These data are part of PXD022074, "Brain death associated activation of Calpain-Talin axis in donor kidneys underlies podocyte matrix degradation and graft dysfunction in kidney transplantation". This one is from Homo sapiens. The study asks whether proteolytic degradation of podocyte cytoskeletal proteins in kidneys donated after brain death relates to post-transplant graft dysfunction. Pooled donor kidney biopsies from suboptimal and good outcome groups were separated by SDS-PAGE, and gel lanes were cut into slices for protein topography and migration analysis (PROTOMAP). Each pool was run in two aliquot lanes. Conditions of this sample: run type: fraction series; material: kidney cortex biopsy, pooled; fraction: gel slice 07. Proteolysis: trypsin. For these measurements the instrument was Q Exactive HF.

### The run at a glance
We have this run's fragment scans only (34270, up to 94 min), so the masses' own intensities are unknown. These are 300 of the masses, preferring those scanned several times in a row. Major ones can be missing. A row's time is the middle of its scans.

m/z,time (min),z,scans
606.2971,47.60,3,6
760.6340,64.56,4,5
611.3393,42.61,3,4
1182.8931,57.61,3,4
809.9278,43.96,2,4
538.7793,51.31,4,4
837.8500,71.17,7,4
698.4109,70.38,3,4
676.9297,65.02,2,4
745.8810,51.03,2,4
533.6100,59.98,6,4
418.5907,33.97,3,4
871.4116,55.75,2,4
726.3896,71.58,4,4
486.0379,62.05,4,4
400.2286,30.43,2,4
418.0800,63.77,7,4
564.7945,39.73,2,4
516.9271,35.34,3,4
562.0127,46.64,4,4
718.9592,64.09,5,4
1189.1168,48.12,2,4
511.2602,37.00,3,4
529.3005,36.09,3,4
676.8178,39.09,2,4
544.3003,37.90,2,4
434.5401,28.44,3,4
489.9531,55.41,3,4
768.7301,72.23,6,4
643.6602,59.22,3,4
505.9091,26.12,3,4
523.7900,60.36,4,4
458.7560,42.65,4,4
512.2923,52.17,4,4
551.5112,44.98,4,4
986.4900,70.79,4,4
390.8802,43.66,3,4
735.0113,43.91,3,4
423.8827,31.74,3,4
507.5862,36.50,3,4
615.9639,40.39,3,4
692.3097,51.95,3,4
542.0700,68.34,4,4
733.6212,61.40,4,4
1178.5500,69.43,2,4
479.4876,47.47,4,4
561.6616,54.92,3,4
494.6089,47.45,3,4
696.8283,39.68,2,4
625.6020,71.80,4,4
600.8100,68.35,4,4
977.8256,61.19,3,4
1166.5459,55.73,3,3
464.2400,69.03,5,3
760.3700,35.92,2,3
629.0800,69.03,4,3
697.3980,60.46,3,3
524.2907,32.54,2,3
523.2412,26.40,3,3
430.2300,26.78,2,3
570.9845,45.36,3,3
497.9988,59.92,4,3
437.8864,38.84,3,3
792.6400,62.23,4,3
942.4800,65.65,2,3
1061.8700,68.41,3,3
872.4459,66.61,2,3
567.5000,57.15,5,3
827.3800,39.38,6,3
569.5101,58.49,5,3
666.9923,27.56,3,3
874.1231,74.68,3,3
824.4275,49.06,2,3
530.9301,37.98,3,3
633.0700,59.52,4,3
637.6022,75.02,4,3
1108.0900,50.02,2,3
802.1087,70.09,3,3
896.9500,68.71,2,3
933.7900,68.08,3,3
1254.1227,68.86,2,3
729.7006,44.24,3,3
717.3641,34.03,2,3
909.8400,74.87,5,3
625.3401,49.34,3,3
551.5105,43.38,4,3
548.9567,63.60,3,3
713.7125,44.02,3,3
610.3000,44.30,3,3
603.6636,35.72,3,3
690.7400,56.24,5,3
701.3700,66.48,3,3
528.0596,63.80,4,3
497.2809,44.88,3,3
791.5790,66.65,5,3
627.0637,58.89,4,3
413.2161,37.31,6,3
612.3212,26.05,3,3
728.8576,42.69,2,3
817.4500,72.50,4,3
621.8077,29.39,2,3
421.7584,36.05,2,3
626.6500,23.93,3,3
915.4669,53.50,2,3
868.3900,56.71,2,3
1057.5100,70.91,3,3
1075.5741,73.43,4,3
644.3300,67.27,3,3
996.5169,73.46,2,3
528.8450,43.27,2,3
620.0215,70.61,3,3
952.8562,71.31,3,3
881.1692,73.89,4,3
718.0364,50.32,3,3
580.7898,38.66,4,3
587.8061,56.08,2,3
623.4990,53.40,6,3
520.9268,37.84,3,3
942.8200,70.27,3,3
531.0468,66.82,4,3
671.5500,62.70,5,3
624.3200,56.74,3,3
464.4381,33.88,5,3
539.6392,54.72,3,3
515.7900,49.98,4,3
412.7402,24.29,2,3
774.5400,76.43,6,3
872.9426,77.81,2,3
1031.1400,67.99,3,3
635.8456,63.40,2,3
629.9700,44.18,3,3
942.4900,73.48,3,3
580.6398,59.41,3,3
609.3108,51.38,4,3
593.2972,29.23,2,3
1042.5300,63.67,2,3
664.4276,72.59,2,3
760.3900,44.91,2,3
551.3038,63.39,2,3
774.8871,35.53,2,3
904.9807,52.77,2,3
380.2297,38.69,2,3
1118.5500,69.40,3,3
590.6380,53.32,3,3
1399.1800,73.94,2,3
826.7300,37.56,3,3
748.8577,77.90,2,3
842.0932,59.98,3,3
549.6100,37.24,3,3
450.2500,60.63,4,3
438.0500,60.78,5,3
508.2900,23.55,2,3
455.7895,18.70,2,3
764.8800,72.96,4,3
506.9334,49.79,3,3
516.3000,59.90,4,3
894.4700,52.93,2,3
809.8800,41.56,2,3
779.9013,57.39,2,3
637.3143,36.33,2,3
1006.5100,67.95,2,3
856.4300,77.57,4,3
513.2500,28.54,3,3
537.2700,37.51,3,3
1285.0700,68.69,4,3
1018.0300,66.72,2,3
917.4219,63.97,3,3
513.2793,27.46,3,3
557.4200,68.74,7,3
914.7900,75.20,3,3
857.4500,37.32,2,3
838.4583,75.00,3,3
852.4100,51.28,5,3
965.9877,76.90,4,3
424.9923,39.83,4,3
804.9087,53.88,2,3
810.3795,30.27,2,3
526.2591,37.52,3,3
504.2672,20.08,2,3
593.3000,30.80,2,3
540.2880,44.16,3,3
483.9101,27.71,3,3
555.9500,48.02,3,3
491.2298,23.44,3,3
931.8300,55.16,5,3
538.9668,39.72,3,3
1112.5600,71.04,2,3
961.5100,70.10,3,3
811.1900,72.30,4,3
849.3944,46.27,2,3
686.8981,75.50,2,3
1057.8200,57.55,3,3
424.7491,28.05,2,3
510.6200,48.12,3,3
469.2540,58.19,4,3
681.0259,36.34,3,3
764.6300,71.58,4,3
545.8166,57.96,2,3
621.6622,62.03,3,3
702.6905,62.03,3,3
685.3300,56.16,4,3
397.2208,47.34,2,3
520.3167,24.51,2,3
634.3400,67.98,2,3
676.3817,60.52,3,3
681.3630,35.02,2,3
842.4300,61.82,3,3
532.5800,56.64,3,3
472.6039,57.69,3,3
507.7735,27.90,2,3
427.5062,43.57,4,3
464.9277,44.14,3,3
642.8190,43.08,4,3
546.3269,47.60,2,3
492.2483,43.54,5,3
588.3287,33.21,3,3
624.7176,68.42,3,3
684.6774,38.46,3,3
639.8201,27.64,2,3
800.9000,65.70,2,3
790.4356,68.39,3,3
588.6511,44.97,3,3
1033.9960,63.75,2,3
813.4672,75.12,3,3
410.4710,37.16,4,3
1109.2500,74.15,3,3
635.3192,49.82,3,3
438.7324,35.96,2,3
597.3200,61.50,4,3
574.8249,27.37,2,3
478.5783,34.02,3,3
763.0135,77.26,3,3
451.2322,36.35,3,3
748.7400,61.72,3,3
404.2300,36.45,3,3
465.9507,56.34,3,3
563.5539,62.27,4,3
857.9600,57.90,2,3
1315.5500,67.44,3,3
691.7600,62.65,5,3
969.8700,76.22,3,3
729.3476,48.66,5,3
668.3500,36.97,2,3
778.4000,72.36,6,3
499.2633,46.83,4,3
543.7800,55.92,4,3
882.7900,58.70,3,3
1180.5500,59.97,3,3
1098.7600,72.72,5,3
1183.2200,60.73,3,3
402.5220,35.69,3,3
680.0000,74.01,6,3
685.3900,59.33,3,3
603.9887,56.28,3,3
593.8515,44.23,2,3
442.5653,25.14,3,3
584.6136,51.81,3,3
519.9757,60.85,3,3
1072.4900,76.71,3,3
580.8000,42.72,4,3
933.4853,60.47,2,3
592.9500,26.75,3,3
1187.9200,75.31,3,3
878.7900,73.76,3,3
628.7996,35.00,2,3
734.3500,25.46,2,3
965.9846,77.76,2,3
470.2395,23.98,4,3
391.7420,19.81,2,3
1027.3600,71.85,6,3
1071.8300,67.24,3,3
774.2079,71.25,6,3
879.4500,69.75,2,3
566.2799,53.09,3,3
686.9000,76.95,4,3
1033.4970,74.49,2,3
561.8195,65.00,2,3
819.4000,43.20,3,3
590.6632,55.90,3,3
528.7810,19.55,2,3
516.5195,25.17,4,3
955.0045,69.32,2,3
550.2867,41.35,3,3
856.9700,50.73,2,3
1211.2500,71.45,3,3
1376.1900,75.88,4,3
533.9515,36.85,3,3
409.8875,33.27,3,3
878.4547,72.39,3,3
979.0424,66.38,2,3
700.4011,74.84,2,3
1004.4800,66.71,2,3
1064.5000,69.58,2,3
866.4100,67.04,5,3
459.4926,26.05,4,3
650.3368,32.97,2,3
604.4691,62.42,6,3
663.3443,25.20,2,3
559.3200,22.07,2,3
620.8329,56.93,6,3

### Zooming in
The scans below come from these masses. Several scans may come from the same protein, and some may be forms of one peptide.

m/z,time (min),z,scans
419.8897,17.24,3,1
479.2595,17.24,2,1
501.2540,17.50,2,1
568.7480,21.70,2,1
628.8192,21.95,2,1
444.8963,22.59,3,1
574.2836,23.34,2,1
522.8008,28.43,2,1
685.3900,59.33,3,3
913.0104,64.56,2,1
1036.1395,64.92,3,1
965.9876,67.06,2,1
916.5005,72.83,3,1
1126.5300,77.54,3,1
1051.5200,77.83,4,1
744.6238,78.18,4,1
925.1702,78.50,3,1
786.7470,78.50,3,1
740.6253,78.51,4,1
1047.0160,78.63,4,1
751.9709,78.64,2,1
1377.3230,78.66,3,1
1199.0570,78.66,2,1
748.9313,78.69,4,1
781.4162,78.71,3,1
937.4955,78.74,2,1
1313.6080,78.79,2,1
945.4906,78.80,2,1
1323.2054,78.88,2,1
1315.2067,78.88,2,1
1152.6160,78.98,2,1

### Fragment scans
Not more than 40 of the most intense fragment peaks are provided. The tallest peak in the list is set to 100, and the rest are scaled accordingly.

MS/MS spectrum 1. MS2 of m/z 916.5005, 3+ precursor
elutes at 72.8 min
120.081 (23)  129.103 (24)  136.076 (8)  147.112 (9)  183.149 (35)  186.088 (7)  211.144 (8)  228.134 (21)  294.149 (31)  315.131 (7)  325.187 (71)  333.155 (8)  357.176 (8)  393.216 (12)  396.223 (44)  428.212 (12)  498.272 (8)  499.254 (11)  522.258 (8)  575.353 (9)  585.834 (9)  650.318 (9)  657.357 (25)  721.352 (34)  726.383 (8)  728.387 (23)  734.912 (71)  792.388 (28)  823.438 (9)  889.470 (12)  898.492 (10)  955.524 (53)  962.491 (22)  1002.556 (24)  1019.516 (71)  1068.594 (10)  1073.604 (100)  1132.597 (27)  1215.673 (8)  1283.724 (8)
Top hit: KLAYVAAGDLAPINAFIGGLAAQEVM[Oxidation]K
Confidence in the match: confident
Peak identities: 120.081: immonium F | 129.103: y1-H2O | 136.076: immonium Y | 147.112: y1 | 183.149: internal PI-CO | 186.088: internal NA | 211.144: internal PI | 228.134: internal IN | 294.149: y2 | 315.131: internal AAGD | 325.187: internal PIN | 333.155: internal NAF | 357.176: internal QEV | 393.216: y3 | 396.223: internal APIN | 428.212: internal AQEV | 522.258: y4 | 575.353: b5 | 585.834: b12++ | 650.318: y5 | 657.357: y6-CH4SO | 721.352: y6 | 728.387: y7-CH4SO | 734.912: b15++ | 792.388: y7 | 889.470: b9 | 898.492: y9-CH4SO | 955.524: y10-CH4SO | 962.491: y9 | 1002.556: b10 | 1019.516: y10 | 1073.604: b11 | 1132.597: y11 | 1215.673: y12-CH4SO | 1283.724: b13

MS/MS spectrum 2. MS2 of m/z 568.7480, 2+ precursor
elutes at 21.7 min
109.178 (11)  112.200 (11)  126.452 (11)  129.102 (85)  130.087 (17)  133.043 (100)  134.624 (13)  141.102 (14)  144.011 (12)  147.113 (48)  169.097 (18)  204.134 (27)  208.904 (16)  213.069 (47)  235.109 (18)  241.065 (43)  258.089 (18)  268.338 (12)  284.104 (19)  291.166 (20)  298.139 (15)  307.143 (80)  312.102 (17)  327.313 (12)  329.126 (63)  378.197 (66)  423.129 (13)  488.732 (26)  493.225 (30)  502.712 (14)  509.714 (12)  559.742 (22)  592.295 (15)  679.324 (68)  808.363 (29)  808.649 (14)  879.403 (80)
Top hit: C[Carbamidomethyl]PAESVDSSGK
Confidence in the match: confident
Peak identities: 129.102: y1-H2O | 130.087: y1-NH3 | 133.043: a1 | 141.102: internal PA-CO | 147.113: y1 | 169.097: internal PA | 204.134: y2 | 258.089: b2 | 291.166: y3 | 298.139: internal PAE | 329.126: b3 | 378.197: y4 | 488.732: y10++ | 493.225: y5 | 559.742: precursor-H2O++ | 592.295: y6 | 679.324: y7 | 808.363: y8 | 879.403: y9

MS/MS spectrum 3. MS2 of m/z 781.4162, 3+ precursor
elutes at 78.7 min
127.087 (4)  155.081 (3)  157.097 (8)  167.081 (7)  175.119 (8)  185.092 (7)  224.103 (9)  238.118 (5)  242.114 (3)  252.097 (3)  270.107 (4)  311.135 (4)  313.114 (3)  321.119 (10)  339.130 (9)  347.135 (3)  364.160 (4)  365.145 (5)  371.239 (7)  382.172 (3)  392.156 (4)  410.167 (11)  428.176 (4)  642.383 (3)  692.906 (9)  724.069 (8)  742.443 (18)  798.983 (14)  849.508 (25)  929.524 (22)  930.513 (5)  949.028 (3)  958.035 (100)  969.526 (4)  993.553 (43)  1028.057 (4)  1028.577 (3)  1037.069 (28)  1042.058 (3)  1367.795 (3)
Top hit: DGPSAGC[Carbamidomethyl]TIVTALLSLAMGRPVR
Confidence in the match: confident
Peak identities: 127.087: internal GP-CO | 155.081: internal GP | 157.097: internal PS-CO | 167.081: internal PS-H2O | 175.119: y1 | 185.092: internal PS | 242.114: a3 | 252.097: b3-H2O | 270.107: b3 | 339.130: b4-H2O | 371.239: y3 | 410.167: b5-H2O | 428.176: b5 | 642.383: y12++ | 692.906: y13++ | 724.069: y21+++ | 742.443: y14++ | 798.983: y15++ | 849.508: y16++ | 929.524: y17++ | 949.028: y18-H2O++ | 958.035: y18++ | 969.526: y9-NH3 | 993.553: y19++ | 1028.057: y20-H2O++ | 1037.069: y20++

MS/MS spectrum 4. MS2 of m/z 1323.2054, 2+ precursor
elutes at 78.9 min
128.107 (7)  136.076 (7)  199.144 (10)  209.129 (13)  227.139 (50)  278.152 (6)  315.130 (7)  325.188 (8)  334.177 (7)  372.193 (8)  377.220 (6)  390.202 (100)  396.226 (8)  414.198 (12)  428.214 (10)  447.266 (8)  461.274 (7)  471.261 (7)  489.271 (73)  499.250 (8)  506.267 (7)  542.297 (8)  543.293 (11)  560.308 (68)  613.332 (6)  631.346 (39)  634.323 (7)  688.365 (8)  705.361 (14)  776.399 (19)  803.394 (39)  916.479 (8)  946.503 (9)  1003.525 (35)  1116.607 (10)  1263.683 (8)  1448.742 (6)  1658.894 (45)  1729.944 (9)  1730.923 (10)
Top hit: [Acetyl]-LAYVAAGDLAPINAFIGGLAAQEVMK
Confidence in the match: fairly confident
Peak identities: 128.107: a1 | 136.076: immonium Y | 199.144: a2 | 209.129: b2-H2O | 227.139: b2 | 278.152: y2 | 315.130: internal AAGD | 325.188: internal PIN | 334.177: internal AYV | 372.193: b3-H2O | 377.220: y3 | 390.202: b3 | 396.226: internal APIN | 428.214: internal AQEV | 461.274: a4 | 471.261: b4-H2O | 489.271: b4 | 506.267: y4 | 542.297: b5-H2O | 543.293: internal PINAF | 560.308: b5 | 613.332: b6-H2O | 631.346: b6 | 634.323: y5 | 688.365: b7 | 705.361: y6 | 776.399: y7 | 803.394: b8 | 916.479: b9 | 946.503: y9 | 1003.525: y10 | 1116.607: y11 | 1263.683: y12 | 1658.894: y16 | 1729.944: y17

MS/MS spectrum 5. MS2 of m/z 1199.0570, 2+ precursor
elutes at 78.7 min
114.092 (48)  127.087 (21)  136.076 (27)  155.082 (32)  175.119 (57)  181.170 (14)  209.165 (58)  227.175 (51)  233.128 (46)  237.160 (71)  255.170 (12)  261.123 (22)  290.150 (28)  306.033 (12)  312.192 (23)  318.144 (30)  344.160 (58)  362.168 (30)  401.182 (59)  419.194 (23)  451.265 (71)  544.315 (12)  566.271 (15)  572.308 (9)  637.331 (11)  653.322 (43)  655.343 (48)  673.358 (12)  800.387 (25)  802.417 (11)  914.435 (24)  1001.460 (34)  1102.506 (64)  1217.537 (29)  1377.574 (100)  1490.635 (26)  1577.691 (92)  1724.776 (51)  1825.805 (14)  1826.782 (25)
Top hit: [Acetyl]-VLGPYTFSIC[Carbamidomethyl]DTSNFSDYIR
Confidence in the match: leaning
Peak identities: 114.092: a1 | 127.087: internal GP-CO | 136.076: immonium Y | 155.082: internal GP | 175.119: y1 | 227.175: a2 | 233.128: internal PY-CO | 237.160: b2-H2O | 255.170: b2 | 261.123: internal PY | 312.192: b3 | 318.144: internal GPY | 344.160: internal PYT-H2O | 362.168: internal PYT | 419.194: internal GPYT | 451.265: y3 | 544.315: a5 | 572.308: b5 | 653.322: y5 | 655.343: b6-H2O | 673.358: b6 | 800.387: y6 | 802.417: b7-H2O | 914.435: y7 | 1001.460: y8 | 1102.506: y9 | 1217.537: y10 | 1377.574: y11 | 1577.691: y13 | 1724.776: y14 | 1825.805: y15

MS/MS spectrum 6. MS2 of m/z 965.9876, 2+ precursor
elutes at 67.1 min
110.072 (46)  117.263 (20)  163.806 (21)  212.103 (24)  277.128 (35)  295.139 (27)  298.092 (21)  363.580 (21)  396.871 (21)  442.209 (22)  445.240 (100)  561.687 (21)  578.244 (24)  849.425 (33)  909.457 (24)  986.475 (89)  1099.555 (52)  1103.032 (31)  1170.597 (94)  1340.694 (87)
Top hit: NPTFMGLALHC[Carbamidomethyl]IASVGSR
Confidence in the match: fairly confident
Peak identities: 110.072: immonium H | 212.103: b2 | 295.139: b3-H2O | 298.092: internal HC[Carbamidomethyl] | 442.209: b4-H2O | 849.425: y8 | 986.475: y9 | 1099.555: y10 | 1170.597: y11 | 1340.694: y13

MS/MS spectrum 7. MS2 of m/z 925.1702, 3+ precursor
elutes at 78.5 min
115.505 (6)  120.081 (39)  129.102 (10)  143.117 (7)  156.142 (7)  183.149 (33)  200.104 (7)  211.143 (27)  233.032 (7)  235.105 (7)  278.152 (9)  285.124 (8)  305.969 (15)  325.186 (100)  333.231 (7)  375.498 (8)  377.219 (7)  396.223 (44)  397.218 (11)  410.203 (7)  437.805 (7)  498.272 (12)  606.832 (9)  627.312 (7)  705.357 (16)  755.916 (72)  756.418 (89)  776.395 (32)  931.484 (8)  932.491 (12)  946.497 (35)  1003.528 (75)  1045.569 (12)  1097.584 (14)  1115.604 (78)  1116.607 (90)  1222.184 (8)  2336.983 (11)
Top hit: [Acetyl]-KLAYVAAGDLAPINAFIGGLAAQEVMK
Confidence in the match: doubtful
Peak identities: 120.081: immonium F | 129.102: y1-H2O | 143.117: a1 | 183.149: internal PI-CO | 200.104: internal AQ | 211.143: internal PI | 235.105: internal AY | 278.152: y2 | 325.186: internal PIN | 377.219: y3 | 396.223: internal APIN | 606.832: b12++ | 705.357: y6 | 755.916: b15++ | 756.418: b15++ isotope | 776.395: y7 | 931.484: b9 | 946.497: y9 | 1003.528: y10 | 1097.584: b11-H2O | 1115.604: b11 | 1116.607: y11

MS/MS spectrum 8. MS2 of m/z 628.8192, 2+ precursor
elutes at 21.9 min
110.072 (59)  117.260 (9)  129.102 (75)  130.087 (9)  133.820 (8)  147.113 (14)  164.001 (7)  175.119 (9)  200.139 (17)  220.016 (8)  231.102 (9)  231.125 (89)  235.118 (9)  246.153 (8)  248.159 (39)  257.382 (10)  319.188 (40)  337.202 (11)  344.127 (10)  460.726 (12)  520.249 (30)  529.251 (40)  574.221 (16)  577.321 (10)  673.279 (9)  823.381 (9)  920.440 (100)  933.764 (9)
Top hit: AKHPMDTEVTK
Confidence in the match: confident
Peak identities: 110.072: immonium H | 129.102: y1-H2O | 130.087: y1-NH3 | 147.113: y1 | 200.139: b2 | 235.118: internal HP | 248.159: y2 | 319.188: b3-H2O | 337.202: b3 | 344.127: internal PMD | 460.726: y8++ | 520.249: y9-H2O++ | 529.251: y9++ | 574.221: internal PMDTE | 577.321: y5 | 823.381: y7 | 920.440: y8

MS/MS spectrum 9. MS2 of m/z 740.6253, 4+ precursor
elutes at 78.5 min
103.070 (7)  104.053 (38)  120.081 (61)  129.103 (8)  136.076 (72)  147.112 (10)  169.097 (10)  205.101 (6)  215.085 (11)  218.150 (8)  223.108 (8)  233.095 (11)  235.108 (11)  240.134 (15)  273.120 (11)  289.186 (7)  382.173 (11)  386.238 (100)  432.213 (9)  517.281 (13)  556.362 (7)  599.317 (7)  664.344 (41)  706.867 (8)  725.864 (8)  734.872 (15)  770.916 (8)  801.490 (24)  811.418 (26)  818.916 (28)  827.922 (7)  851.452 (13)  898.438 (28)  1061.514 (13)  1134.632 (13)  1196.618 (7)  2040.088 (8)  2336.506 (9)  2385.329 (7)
Top hit: TEHKLEITMLSQGVSMLYSFFMPAAK
Confidence in the match: confident
Peak identities: 104.053: immonium M | 120.081: immonium F | 129.103: y1-H2O | 136.076: immonium Y | 147.112: y1 | 169.097: internal PA | 205.101: internal TM-CO | 215.085: internal TM-H2O | 218.150: y2 | 233.095: internal TM | 235.108: internal SF | 240.134: internal PAA | 273.120: internal SQG | 289.186: y3 | 382.173: internal SFF | 386.238: y4 | 517.281: y5 | 664.344: y6 | 725.864: b13-H2O++ | 734.872: b13++ | 811.418: y7 | 818.916: b15-H2O++ | 827.922: b15++ | 851.452: b7 | 898.438: y8 | 1061.514: y9 | 1196.618: b10

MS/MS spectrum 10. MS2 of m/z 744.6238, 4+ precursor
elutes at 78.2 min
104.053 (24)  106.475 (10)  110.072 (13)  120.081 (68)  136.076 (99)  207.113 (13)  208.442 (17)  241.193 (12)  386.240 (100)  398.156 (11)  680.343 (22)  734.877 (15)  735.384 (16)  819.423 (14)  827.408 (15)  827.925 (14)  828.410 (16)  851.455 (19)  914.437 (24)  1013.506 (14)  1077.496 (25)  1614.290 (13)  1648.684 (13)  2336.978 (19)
Relative to scan 9, the neutral mass is about 15.99 Da heavier. The peaks in common include that scan's b7, b13++, b15++ and y4. Shifted by that mass: scan 9's y6 to 680.343, y7 to 827.408, y8 to 914.437, y9 to 1077.496.
Top hit: TEHKLEITMLSQGVSMLYSFFM[Oxidation]PAAK
Confidence in the match: fairly confident
Peak identities: 104.053: immonium M | 110.072: immonium H | 120.081: immonium F | 136.076: immonium Y | 386.240: y4 | 680.343: y6 | 734.877: b13++ | 735.384: b13++ isotope | 819.423: b15-NH3++ | 827.408: y7 | 827.925: b15++ | 851.455: b7 | 914.437: y8 | 1013.506: y9-CH4SO | 1077.496: y9

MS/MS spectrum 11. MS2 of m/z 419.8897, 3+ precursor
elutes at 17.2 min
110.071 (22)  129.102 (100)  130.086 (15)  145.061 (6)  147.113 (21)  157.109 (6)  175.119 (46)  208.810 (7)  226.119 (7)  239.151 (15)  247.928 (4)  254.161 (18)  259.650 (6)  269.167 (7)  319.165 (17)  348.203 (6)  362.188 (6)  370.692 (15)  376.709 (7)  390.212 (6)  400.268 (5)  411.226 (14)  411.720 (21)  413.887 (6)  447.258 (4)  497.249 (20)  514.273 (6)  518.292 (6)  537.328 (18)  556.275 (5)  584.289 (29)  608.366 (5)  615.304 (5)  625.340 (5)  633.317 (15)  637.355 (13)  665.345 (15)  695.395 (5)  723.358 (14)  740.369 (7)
Top hit: RPQDKDAKGDK
Confidence in the match: confident
Peak identities: 129.102: y1-H2O | 130.086: y1-NH3 | 147.113: y1 | 254.161: b2 | 259.650: y5++ | 319.165: y3 | 370.692: b6++ | 413.887: precursor-H2O+++ | 447.258: y4 | 497.249: b4 | 518.292: y5 | 556.275: b10++ | 615.304: y6-H2O | 625.340: b5 | 633.317: y6 | 740.369: b6

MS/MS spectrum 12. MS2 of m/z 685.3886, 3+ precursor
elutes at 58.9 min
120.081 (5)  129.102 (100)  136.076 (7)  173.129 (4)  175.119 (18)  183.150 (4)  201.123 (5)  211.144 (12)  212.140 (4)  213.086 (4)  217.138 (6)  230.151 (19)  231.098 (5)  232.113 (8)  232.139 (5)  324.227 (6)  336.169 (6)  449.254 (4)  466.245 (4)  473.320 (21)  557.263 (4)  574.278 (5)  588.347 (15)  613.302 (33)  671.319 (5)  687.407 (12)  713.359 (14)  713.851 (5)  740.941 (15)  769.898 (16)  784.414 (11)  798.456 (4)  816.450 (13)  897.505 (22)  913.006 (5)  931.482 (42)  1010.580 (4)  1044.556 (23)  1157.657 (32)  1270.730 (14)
Top hit: TKTENPLILIDEVDKIGR
Confidence in the match: confident
Peak identities: 175.119: y1 | 183.150: internal PL-CO | 211.144: internal PL | 212.140: b2-H2O | 213.086: internal TE-H2O | 230.151: b2 | 231.098: internal TE | 232.139: y2 | 324.227: internal PLI | 336.169: b6++ | 449.254: b8++ | 466.245: y8++ | 473.320: y4 | 557.263: b5-NH3 | 574.278: b5 | 588.347: y5 | 687.407: y6 | 740.941: y13++ | 784.414: b7 | 798.456: y7-H2O | 816.450: y7 | 897.505: b8 | 913.006: y16++ | 931.482: y8 | 1010.580: b9 | 1044.556: y9 | 1157.657: y10 | 1270.730: y11

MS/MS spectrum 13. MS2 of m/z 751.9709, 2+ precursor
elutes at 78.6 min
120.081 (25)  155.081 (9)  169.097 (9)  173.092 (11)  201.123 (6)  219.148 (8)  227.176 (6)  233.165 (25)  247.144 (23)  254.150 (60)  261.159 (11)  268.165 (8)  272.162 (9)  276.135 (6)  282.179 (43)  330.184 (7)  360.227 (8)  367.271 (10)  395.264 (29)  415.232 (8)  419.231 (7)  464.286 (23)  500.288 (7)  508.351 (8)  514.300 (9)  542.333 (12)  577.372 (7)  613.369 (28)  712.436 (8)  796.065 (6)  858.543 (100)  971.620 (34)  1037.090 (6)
Top hit: ATVFLLPALIFAVK
Confidence in the match: confident
Peak identities: 120.081: immonium F | 155.081: b2-H2O | 169.097: internal PA | 173.092: b2 | 201.123: internal TV | 219.148: internal VF-CO | 227.176: internal LL | 233.165: internal FL-CO | 247.144: internal VF | 254.150: b3-H2O | 261.159: internal FL | 272.162: b3 | 282.179: internal LPA | 360.227: internal VFL | 395.264: internal LLPA | 419.231: b4 | 464.286: y4 | 514.300: b5-H2O | 542.333: internal PALIF | 577.372: y5 | 613.369: internal PALIFA | 858.543: y8 | 971.620: y9

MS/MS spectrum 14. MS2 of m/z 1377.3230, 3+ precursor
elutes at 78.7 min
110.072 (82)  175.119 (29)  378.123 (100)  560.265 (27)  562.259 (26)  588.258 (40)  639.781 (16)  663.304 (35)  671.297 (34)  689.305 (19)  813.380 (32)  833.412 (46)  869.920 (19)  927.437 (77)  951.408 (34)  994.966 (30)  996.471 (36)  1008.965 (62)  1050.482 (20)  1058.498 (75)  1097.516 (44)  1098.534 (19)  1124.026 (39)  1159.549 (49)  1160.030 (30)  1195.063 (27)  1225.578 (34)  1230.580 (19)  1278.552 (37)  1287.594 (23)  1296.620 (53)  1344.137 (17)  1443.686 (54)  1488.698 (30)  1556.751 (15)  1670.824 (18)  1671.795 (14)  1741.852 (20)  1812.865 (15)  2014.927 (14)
Top hit: C[Pyro-carbamidomethyl]PHPLTFDVNNPLHLDYVMAAANLFAQTYGLTGSQDR
Confidence in the match: leaning
Peak identities: 110.072: immonium H | 175.119: y1 | 378.123: b3 | 560.265: a5 | 562.259: y5 | 588.258: b5 | 639.781: b11++ | 663.304: y6 | 671.297: b6-H2O | 689.305: b6 | 813.380: b14++ | 833.412: y8 | 869.920: b15++ | 927.437: b16++ | 951.408: b8 | 996.471: y9 | 1008.965: b17++ | 1050.482: b9 | 1058.498: b18++ | 1097.516: y10 | 1124.026: b19++ | 1159.549: b20++ | 1195.063: b21++ | 1225.578: y11 | 1230.580: b22++ | 1278.552: b11 | 1287.594: b23++ | 1296.620: y12 | 1344.137: b24++ | 1443.686: y13 | 1488.698: b13 | 1556.751: y14 | 1670.824: y15 | 1741.852: y16 | 1812.865: y17

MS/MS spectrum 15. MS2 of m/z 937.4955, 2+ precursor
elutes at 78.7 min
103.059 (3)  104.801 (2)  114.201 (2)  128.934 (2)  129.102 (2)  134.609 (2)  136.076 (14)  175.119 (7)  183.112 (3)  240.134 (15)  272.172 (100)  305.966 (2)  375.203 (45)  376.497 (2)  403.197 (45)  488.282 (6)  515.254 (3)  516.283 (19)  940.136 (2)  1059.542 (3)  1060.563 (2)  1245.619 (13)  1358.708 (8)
Top hit: [Delta:H(2)C(2)]-VGGYILGEFGNLIAGDPR
Confidence in the match: fairly confident
Peak identities: 136.076: immonium Y | 175.119: y1 | 183.112: b2 | 240.134: b3 | 272.172: y2 | 375.203: a4 | 403.197: b4 | 515.254: y5 | 516.283: b5 | 1245.619: y12 | 1358.708: y13

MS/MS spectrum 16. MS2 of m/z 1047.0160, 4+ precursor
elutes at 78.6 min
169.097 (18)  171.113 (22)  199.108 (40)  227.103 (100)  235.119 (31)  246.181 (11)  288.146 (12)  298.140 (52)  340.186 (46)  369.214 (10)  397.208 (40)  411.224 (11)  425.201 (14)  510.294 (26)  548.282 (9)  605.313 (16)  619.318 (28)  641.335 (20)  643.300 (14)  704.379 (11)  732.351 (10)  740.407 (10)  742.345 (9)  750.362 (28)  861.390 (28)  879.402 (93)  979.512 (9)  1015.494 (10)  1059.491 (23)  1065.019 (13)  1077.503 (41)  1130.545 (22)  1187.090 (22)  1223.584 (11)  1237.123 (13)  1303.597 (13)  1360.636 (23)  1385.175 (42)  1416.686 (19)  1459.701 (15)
Top hit: HPAELAMEPTPELPAEVLMVEVENVVHEDFQVTEEVK
Confidence in the match: confident
Peak identities: 169.097: internal PA | 171.113: internal PT-CO | 199.108: internal PT | 227.103: internal EP | 235.119: b2 | 246.181: y2 | 288.146: b3-H2O | 298.140: internal PAE | 340.186: internal PEL | 397.208: internal PAEV | 411.224: internal PAEL | 425.201: internal EPTP | 510.294: internal PAEVL | 548.282: b5 | 605.313: y5 | 619.318: b6 | 641.335: internal PAEVLM | 643.300: b12-H2O++ | 704.379: y6 | 732.351: b7-H2O | 750.362: b7 | 861.390: b8-H2O | 879.402: b8 | 979.512: y8 | 1015.494: y17++ | 1059.491: b10-H2O | 1065.019: y18++ | 1077.503: b10 | 1130.545: y19++ | 1187.090: y20++ | 1223.584: y10 | 1303.597: b12 | 1360.636: y11 | 1385.175: y24++ | 1416.686: b13 | 1459.701: y12

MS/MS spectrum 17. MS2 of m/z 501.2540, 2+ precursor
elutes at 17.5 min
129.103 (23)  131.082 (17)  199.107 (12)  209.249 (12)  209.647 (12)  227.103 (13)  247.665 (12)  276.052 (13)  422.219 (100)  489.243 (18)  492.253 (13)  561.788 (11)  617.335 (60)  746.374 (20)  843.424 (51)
Top hit: GTPEKANER
Confidence in the match: confident
Peak identities: 131.082: a2 | 199.107: internal TP | 227.103: internal PE | 422.219: y7++ | 489.243: y4 | 492.253: precursor-H2O++ | 617.335: y5 | 746.374: y6 | 843.424: y7

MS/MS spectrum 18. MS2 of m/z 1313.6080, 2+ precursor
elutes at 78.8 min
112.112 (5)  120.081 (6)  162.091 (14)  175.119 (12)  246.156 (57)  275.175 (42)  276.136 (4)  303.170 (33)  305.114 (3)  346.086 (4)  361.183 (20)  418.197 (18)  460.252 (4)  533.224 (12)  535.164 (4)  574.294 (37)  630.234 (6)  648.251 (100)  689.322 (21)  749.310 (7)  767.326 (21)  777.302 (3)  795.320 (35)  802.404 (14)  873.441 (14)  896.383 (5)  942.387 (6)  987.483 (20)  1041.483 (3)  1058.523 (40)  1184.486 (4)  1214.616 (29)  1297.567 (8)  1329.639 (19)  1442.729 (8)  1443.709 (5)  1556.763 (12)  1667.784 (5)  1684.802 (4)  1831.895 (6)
Top hit: [Delta:H(2)C(2)]-IYDDDFFQNLDGVANALDNVDAR
Confidence in the match: fairly confident
Peak identities: 112.112: a1 | 120.081: immonium F | 175.119: y1 | 246.156: y2 | 275.175: a2 | 276.136: internal FQ | 303.170: b2 | 346.086: internal DDD | 361.183: y3 | 418.197: b3 | 460.252: y4 | 533.224: b4 | 574.294: y5 | 630.234: b5-H2O | 648.251: b5 | 689.322: y6 | 767.326: a6 | 777.302: b6-H2O | 795.320: b6 | 802.404: y7 | 873.441: y8 | 942.387: b7 | 987.483: y9 | 1058.523: y10 | 1184.486: b9 | 1214.616: y12 | 1297.567: b10 | 1329.639: y13 | 1442.729: y14 | 1556.763: y15 | 1667.784: y16-NH3 | 1831.895: y17

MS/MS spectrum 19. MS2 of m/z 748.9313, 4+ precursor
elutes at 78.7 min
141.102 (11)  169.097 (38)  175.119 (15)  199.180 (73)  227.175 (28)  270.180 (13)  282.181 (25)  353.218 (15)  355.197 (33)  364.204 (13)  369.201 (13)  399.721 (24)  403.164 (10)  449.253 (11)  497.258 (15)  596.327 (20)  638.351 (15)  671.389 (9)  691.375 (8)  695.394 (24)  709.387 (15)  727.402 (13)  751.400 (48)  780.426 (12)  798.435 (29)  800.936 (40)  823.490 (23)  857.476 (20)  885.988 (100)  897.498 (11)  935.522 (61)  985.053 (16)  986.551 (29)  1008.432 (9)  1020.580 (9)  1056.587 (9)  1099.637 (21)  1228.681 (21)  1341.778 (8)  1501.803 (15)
Top hit: IIPAIATTTAAVVGLVC[Carbamidomethyl]LELYKVVQGHR
Confidence in the match: confident
Peak identities: 141.102: internal PA-CO | 169.097: internal PA | 175.119: y1 | 199.180: a2 | 227.175: b2 | 270.180: internal AVV | 282.181: internal IPA | 353.218: internal PAIA | 369.201: y3 | 403.164: internal C[Carbamidomethyl]LE | 497.258: y4 | 596.327: y5 | 671.389: y11++ | 695.394: y6 | 751.400: y12++ | 800.936: y13++ | 823.490: y7 | 857.476: y14++ | 885.988: y15++ | 935.522: y16++ | 985.053: y17++ | 986.551: y8 | 1020.580: y18++ | 1099.637: y9 | 1228.681: y10 | 1501.803: y12

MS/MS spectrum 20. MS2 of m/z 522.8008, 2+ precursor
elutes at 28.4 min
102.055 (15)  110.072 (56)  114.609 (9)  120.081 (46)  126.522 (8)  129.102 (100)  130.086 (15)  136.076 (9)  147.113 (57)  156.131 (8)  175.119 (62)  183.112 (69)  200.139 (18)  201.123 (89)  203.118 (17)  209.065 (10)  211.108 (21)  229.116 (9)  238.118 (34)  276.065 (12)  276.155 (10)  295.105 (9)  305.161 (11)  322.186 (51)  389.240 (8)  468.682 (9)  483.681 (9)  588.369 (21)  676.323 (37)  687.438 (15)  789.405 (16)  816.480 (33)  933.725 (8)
Top hit: EVEVAKLEK
Confidence in the match: confident
Peak identities: 102.055: a1 | 129.102: y1-H2O | 130.086: y1-NH3 | 147.113: y1 | 201.123: a2 | 211.108: b2-H2O | 229.116: b2 | 276.155: y2 | 389.240: y3 | 588.369: y5 | 687.438: y6 | 816.480: y7

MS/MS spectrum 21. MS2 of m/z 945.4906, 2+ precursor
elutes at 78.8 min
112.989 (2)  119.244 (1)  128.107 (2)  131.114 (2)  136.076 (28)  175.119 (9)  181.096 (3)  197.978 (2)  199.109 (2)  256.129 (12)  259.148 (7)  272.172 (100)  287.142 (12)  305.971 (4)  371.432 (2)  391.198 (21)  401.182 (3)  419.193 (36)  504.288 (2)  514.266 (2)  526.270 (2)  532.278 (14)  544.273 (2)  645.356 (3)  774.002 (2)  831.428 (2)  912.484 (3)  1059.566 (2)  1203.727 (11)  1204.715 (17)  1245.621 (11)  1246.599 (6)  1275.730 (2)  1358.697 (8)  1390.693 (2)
Relative to scan 15, this peptide measures about 15.99 Da heavier. Shared peaks include scan 15's y1, y2, y12 and y13. Moved by the same mass: scan 15's b2 to 199.109, b3 to 256.129, b4 to 419.193, b5 to 532.278.
Top hit: [Acetyl]-VGGYILGEFGNLIAGDPR
Confidence in the match: fairly confident
Peak identities: 136.076: immonium Y | 175.119: y1 | 181.096: b2-H2O | 199.109: b2 | 256.129: b3 | 272.172: y2 | 391.198: a4 | 401.182: b4-H2O | 419.193: b4 | 514.266: b5-H2O | 532.278: b5 | 645.356: b6 | 831.428: b8 | 912.484: y9 | 1059.566: y10 | 1245.621: y12 | 1358.697: y13

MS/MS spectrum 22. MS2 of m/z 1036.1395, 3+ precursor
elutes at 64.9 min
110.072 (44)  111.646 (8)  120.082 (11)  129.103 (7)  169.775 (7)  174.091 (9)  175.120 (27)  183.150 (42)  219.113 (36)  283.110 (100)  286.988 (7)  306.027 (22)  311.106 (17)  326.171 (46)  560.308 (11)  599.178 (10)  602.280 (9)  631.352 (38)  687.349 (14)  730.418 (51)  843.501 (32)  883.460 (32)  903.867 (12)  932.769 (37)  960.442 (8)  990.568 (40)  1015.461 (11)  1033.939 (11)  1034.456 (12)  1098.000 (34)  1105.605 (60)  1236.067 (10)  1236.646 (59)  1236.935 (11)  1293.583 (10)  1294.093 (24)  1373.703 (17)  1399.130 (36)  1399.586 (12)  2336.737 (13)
Top hit: M[Oxidation]YPIDFEKDDDSNFHMDFIVAASNLR
Confidence in the match: confident
Peak identities: 110.072: immonium H | 120.082: immonium F | 175.120: y1 | 283.110: a2 | 311.106: b2 | 326.171: internal PID | 560.308: y5 | 602.280: internal PIDFE | 631.352: y6 | 687.349: y12++ | 730.418: y7 | 843.501: y8 | 932.769: y24+++ | 990.568: y9 | 1098.000: y19++ | 1105.605: y10 | 1236.067: y21++ | 1236.646: y11 | 1293.583: y22++ | 1294.093: y22++ isotope | 1373.703: y12

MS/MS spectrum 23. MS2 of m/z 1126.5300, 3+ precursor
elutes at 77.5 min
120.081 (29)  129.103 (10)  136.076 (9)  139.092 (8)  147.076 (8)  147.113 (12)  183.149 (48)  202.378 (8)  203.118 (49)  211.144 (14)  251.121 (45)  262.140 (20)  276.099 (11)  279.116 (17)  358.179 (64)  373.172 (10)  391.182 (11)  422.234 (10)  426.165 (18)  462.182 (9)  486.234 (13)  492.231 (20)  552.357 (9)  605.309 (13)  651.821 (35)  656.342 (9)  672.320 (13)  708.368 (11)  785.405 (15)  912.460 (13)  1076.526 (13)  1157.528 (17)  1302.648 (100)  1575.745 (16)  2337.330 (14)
Top hit: FMPIM[Oxidation]QWLYFDALEC[Carbamidomethyl]LPEDKEVLTEDK via the M+1 peak
Confidence in the match: leaning
Other candidates: FMPIM[Oxidation]Q[Deamidated]WLYFDALEC[Carbamidomethyl]LPEDKEVLTEDK - doubtful; FMP[Oxidation]IMQWLYFDALEC[Carbamidomethyl]LPEDKEVLTEDK via the M+1 peak - doubtful
Peak identities for the first candidate: 120.081: immonium F | 129.103: y1-H2O | 136.076: immonium Y | 147.113: y1 | 183.149: internal PI-CO | 211.144: internal PI | 251.121: a2 | 262.140: y2 | 276.099: internal M[Oxidation]Q | 279.116: b2 | 358.179: internal PIM[Oxidation] | 373.172: y3-H2O | 391.182: y3 | 426.165: internal YFD | 462.182: internal M[Oxidation]QW | 492.231: y4 | 605.309: y5 | 651.821: y11++ | 672.320: internal PIM[Oxidation]QW | 708.368: y12++ | 785.405: internal PIM[Oxidation]QWL | 1076.526: y9 | 1157.528: y19++ | 1302.648: y11 | 1575.745: y13

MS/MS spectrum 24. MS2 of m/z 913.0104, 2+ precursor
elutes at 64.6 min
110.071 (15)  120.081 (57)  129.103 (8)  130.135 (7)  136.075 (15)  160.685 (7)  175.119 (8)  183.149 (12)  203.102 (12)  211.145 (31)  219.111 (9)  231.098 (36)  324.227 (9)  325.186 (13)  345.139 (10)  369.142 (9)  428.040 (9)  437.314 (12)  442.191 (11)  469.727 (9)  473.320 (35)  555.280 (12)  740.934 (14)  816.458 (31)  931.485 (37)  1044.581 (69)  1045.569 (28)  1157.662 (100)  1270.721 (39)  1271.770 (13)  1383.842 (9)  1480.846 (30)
Compared with scan 12, the neutral mass is about 229.14 Da lighter. Shared peaks include that scan's y1, y4, y7, y8, y10, y11 and y13++. Shifted by that mass: that scan's b5 to 345.139 (b3 here), b7 to 555.280 (b5 here).
Top hit: TENPLILIDEVDKIGR
Confidence in the match: confident
Peak identities: 175.119: y1 | 183.149: internal PL-CO | 203.102: a2 | 211.145: internal PL | 231.098: b2 | 324.227: internal PLI | 325.186: internal NPL | 345.139: b3 | 437.314: internal PLIL | 442.191: b4 | 473.320: y4 | 555.280: b5 | 740.934: y13++ | 816.458: y7 | 931.485: y8 | 1044.581: y9 | 1157.662: y10 | 1270.721: y11 | 1383.842: y12 | 1480.846: y13

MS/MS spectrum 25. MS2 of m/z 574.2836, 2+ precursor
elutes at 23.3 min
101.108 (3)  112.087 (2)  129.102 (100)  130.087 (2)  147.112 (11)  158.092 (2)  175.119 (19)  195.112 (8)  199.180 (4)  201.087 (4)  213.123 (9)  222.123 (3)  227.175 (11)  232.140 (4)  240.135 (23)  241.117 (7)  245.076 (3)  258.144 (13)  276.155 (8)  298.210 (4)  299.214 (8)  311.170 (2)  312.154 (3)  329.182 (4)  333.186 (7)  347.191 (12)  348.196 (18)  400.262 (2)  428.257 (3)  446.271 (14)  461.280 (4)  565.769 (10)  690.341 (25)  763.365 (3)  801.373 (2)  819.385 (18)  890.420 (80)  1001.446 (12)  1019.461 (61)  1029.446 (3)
Top hit: KEAEDELSAR
Confidence in the match: confident
Peak identities: 101.108: a1 | 112.087: immonium R-NH3 | 158.092: y1-NH3 | 175.119: y1 | 201.087: internal EA | 240.135: b2-H2O | 241.117: b2-NH3 | 245.076: internal ED | 258.144: b2 | 311.170: b3-H2O | 312.154: b3-NH3 | 329.182: b3 | 333.186: y3 | 428.257: y4-H2O | 446.271: y4 | 565.769: precursor-NH3++ | 690.341: y6 | 801.373: y7-H2O | 819.385: y7 | 890.420: y8 | 1001.446: y9-H2O | 1019.461: y9

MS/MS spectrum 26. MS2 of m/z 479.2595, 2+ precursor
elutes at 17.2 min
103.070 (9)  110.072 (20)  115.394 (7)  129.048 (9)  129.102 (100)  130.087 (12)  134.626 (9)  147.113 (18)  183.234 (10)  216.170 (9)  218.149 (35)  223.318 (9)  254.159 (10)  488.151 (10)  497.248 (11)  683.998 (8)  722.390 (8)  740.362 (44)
Against scan 11, this peptide measures about 300.14 Da lighter. Recurring here: scan 11's b2, b4, b6 and y1. Moved by the same mass: scan 11's y5 to 218.149 (y2 here).
Top hit: RPQDKDAK
Confidence in the match: confident
Peak identities: 129.102: y1-H2O | 130.087: y1-NH3 | 147.113: y1 | 218.149: y2 | 254.159: b2 | 497.248: b4 | 740.362: b6

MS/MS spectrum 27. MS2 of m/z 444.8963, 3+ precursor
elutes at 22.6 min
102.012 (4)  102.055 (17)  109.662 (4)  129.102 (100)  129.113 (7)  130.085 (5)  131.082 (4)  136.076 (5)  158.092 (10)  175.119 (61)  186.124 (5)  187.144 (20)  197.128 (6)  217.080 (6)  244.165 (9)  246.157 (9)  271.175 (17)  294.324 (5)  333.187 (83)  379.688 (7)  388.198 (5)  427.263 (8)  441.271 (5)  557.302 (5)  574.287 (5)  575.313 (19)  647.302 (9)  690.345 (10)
Relative to scan 25, this peptide measures about 185.11 Da heavier. Shared peaks include scan 25's y1, y3 and y6.
Top hit: GKKEAEDELSAR
Confidence in the match: confident
Peak identities: 102.055: immonium E | 129.113: immonium R | 158.092: y1-NH3 | 175.119: y1 | 186.124: b2 | 246.157: y2 | 333.187: y3 | 379.688: b7++ | 557.302: y5-H2O | 574.287: y10++ | 575.313: y5 | 690.345: y6

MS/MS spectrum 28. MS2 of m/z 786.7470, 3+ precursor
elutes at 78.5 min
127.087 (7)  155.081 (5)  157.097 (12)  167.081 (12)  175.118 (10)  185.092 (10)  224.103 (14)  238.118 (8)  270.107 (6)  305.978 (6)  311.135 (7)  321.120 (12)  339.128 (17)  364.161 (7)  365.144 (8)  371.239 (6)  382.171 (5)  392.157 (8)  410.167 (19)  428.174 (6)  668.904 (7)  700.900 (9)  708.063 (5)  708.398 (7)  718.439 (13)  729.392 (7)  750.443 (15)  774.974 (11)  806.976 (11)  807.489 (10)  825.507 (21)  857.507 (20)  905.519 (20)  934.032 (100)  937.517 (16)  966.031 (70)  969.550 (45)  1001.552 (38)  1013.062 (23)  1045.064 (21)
Compared with scan 3, this peptide measures about 15.99 Da heavier. Recurring here: that scan's b3, b5, y1 and y3. Moved by the same mass, divided by the ion's charge: scan 3's y13++ to 700.900, y14++ to 750.443, y15++ to 806.976, y16++ to 857.507, y17++ to 937.517.
Top hit: DGPSAGC[Carbamidomethyl]TIVTALLSLAM[Oxidation]GRPVR
Confidence in the match: fairly confident
Peak identities: 127.087: internal GP-CO | 155.081: internal GP | 157.097: internal PS-CO | 167.081: internal PS-H2O | 175.118: y1 | 185.092: internal PS | 270.107: b3 | 339.128: b4-H2O | 371.239: y3 | 410.167: b5-H2O | 428.174: b5 | 668.904: y13-CH4SO++ | 700.900: y13++ | 718.439: y14-CH4SO++ | 729.392: y21+++ | 750.443: y14++ | 806.976: y15++ | 825.507: y16-CH4SO++ | 857.507: y16++ | 905.519: y17-CH4SO++ | 934.032: y18-CH4SO++ | 937.517: y17++ | 966.031: y18++ | 969.550: y19-CH4SO++ | 1001.552: y19++ | 1013.062: y20-CH4SO++ | 1045.064: y20++

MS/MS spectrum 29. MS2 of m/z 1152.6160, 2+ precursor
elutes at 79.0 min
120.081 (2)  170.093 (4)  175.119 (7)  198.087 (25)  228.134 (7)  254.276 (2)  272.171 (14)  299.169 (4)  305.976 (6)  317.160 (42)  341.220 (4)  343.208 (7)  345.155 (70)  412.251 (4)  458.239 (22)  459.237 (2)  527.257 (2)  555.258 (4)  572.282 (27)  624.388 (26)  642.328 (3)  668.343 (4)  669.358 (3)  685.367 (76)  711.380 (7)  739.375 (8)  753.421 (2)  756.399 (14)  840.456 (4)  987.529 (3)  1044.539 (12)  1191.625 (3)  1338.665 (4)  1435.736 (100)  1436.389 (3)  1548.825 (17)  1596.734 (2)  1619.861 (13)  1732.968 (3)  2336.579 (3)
Top hit: [Delta:H(2)C(2)]-NGFLNLALPFFGFSEPLAAPR
Confidence in the match: fairly confident
Peak identities: 120.081: immonium F | 170.093: a2 | 175.119: y1 | 198.087: b2 | 228.134: internal LN | 272.171: y2 | 299.169: internal NLA | 317.160: a3 | 341.220: internal LNL | 343.208: y3 | 345.155: b3 | 458.239: b4 | 555.258: b5-NH3 | 572.282: b5 | 624.388: y6 | 668.343: b6-NH3 | 685.367: b6 | 739.375: b7-NH3 | 753.421: y7 | 756.399: b7 | 840.456: y8 | 987.529: y9 | 1044.539: y10 | 1191.625: y11 | 1338.665: y12 | 1435.736: y13 | 1548.825: y14 | 1619.861: y15

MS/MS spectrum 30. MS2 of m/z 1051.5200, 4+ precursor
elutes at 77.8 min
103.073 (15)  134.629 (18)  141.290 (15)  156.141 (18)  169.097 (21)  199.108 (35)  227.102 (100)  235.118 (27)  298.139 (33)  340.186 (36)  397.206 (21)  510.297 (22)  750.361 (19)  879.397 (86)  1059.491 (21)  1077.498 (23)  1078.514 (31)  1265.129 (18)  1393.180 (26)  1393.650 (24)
Top hit: HPAELAMEPTPELPAEVLM[Oxidation]VEVENVVHEDFQVTEEVK via the M+2 peak
Confidence in the match: tentative
Other candidates: HPAELAMEPTPELP[Oxidation]AEVLMVEVENVVHEDFQVTEEVK via the M+2 peak - doubtful
Positional isomers that this scan does not fully resolve.
Peak identities for the first candidate: 235.118: b2 | 298.139: internal PAE | 340.186: internal PEL | 397.206: internal PAEV | 750.361: b7 | 879.397: b8 | 1059.491: b10-H2O | 1077.498: b10 | 1265.129: b23++ | 1393.180: y24++

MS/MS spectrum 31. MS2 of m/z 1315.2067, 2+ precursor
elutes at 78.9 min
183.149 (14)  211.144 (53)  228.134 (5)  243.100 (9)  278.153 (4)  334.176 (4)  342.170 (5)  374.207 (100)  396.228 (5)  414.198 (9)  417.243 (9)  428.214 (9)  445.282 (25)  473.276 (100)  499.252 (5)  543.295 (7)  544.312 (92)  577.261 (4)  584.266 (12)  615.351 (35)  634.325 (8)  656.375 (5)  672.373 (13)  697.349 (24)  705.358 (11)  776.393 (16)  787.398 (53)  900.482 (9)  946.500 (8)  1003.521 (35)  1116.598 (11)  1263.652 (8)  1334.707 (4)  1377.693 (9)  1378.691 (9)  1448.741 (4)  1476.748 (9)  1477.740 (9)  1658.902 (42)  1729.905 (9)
Against scan 4, the neutral mass is about 16.00 Da lighter. Recurring here: that scan's y2, y5, y6, y7, y9, y10, y11 and y16. Moved by the same mass: scan 4's b2 to 211.144, b3 to 374.207, b4 to 473.276, b5 to 544.312, b6 to 615.351.
Top hit: [Delta:H(2)C(2)]-LAYVAAGDLAPINAFIGGLAAQEVMK
Confidence in the match: fairly confident
Peak identities: 183.149: a2 | 211.144: b2 | 228.134: internal IN | 278.153: y2 | 334.176: internal AYV | 374.207: b3 | 428.214: internal AQEV | 445.282: a4 | 473.276: b4 | 543.295: internal PINAF | 544.312: b5 | 615.351: b6 | 634.325: y5 | 656.375: internal PINAFI | 672.373: b7 | 705.358: y6 | 776.393: y7 | 787.398: b8 | 900.482: b9 | 946.500: y9 | 1003.521: y10 | 1116.598: y11 | 1263.652: y12 | 1334.707: y13 | 1448.741: y14 | 1658.902: y16 | 1729.905: y17

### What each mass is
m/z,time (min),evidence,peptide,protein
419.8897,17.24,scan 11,RPQDKDAKGDK,LONP1
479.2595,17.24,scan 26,RPQDKDAK,LONP1
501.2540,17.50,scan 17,GTPEKANER,EPB41L1
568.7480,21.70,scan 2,C[Carbamidomethyl]PAESVDSSGK,RAI14
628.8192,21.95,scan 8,AKHPMDTEVTK,AP2A2
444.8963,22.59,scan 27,GKKEAEDELSAR,LONP1
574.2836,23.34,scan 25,KEAEDELSAR,LONP1
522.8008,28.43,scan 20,EVEVAKLEK,RAI14
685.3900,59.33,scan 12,TKTENPLILIDEVDKIGR,LONP1
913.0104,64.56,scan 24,TENPLILIDEVDKIGR,LONP1
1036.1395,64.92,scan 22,M[Oxidation]YPIDFEKDDDSNFHMDFIVAASNLR,UBA1
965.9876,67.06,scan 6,NPTFMGLALHC[Carbamidomethyl]IASVGSR,AP2A2
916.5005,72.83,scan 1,KLAYVAAGDLAPINAFIGGLAAQEVM[Oxidation]K,UBA1
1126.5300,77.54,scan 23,FMPIM[Oxidation]QWLYFDALEC[Carbamidomethyl]LPEDKEVLTEDK via the M+1 peak (modification uncertain),UBA1
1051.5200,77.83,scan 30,HPAELAMEPTPELPAEVLM[Oxidation]VEVENVVHEDFQVTEEVK via the M+2 peak (only a guess),"LONP1, if the peptide is right"
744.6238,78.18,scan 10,TEHKLEITMLSQGVSMLYSFFM[Oxidation]PAAK,UBA1
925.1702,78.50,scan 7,[Acetyl]-KLAYVAAGDLAPINAFIGGLAAQEVMK (only a guess),"UBA1, if the peptide is right"
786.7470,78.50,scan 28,DGPSAGC[Carbamidomethyl]TIVTALLSLAM[Oxidation]GRPVR,LONP1
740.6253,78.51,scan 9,TEHKLEITMLSQGVSMLYSFFMPAAK,UBA1
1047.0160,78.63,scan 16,HPAELAMEPTPELPAEVLMVEVENVVHEDFQVTEEVK,LONP1
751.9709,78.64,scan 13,ATVFLLPALIFAVK,PROM1
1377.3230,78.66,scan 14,C[Pyro-carbamidomethyl]PHPLTFDVNNPLHLDYVMAAANLFAQTYGLTGSQDR (uncertain),"UBA1, if the peptide is right"
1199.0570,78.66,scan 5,[Acetyl]-VLGPYTFSIC[Carbamidomethyl]DTSNFSDYIR (uncertain),"UBA1, if the peptide is right"
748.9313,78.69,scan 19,IIPAIATTTAAVVGLVC[Carbamidomethyl]LELYKVVQGHR,UBA1
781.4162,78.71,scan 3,DGPSAGC[Carbamidomethyl]TIVTALLSLAMGRPVR,LONP1
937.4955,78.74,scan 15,[Delta:H(2)C(2)]-VGGYILGEFGNLIAGDPR,AP2A2 (or a close relative)
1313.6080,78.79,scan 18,[Delta:H(2)C(2)]-IYDDDFFQNLDGVANALDNVDAR,UBA1
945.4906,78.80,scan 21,[Acetyl]-VGGYILGEFGNLIAGDPR,AP2A2 (or a close relative)
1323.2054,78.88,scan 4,[Acetyl]-LAYVAAGDLAPINAFIGGLAAQEVMK,UBA1
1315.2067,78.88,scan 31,[Delta:H(2)C(2)]-LAYVAAGDLAPINAFIGGLAAQEVMK,UBA1
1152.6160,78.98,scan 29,[Delta:H(2)C(2)]-NGFLNLALPFFGFSEPLAAPR,UBA1

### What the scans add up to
- Scans 1, 4, 9, 10, 18, 19, 22, 23, 29 and 31: 8 peptides of Ubiquitin-like modifier-activating enzyme 1 (UBA1, P22314). These scans cover residues 385-411, 417-443, 559-581, 844-869, 890-917, 924-944 and 981-1006 of its 1058 residues. Scans 5, 7 and 14 may belong here too.
- Scans 2 and 20: 2 peptides of Ankycorbin (RAI14, Q9P0K7). These scans cover residues 110-120 and 762-770 of its 980 residues.
- Scans 3, 11, 12, 16, 24, 25, 26, 27 and 28: 8 peptides of Lon protease homolog, mitochondrial (LONP1, P36776). These scans cover residues 242-290, 580-597, 786-796 and 852-874 of its 959 residues. Scan 30 may belong here too.
- Scans 6, 8, 15 and 21: 3 peptides of AP-2 complex subunit alpha-2 (AP2A2, O94973). These scans cover residues 124-141, 498-515 and 857-867 of its 939 residues. 1 of the peptides could also come from a close relative.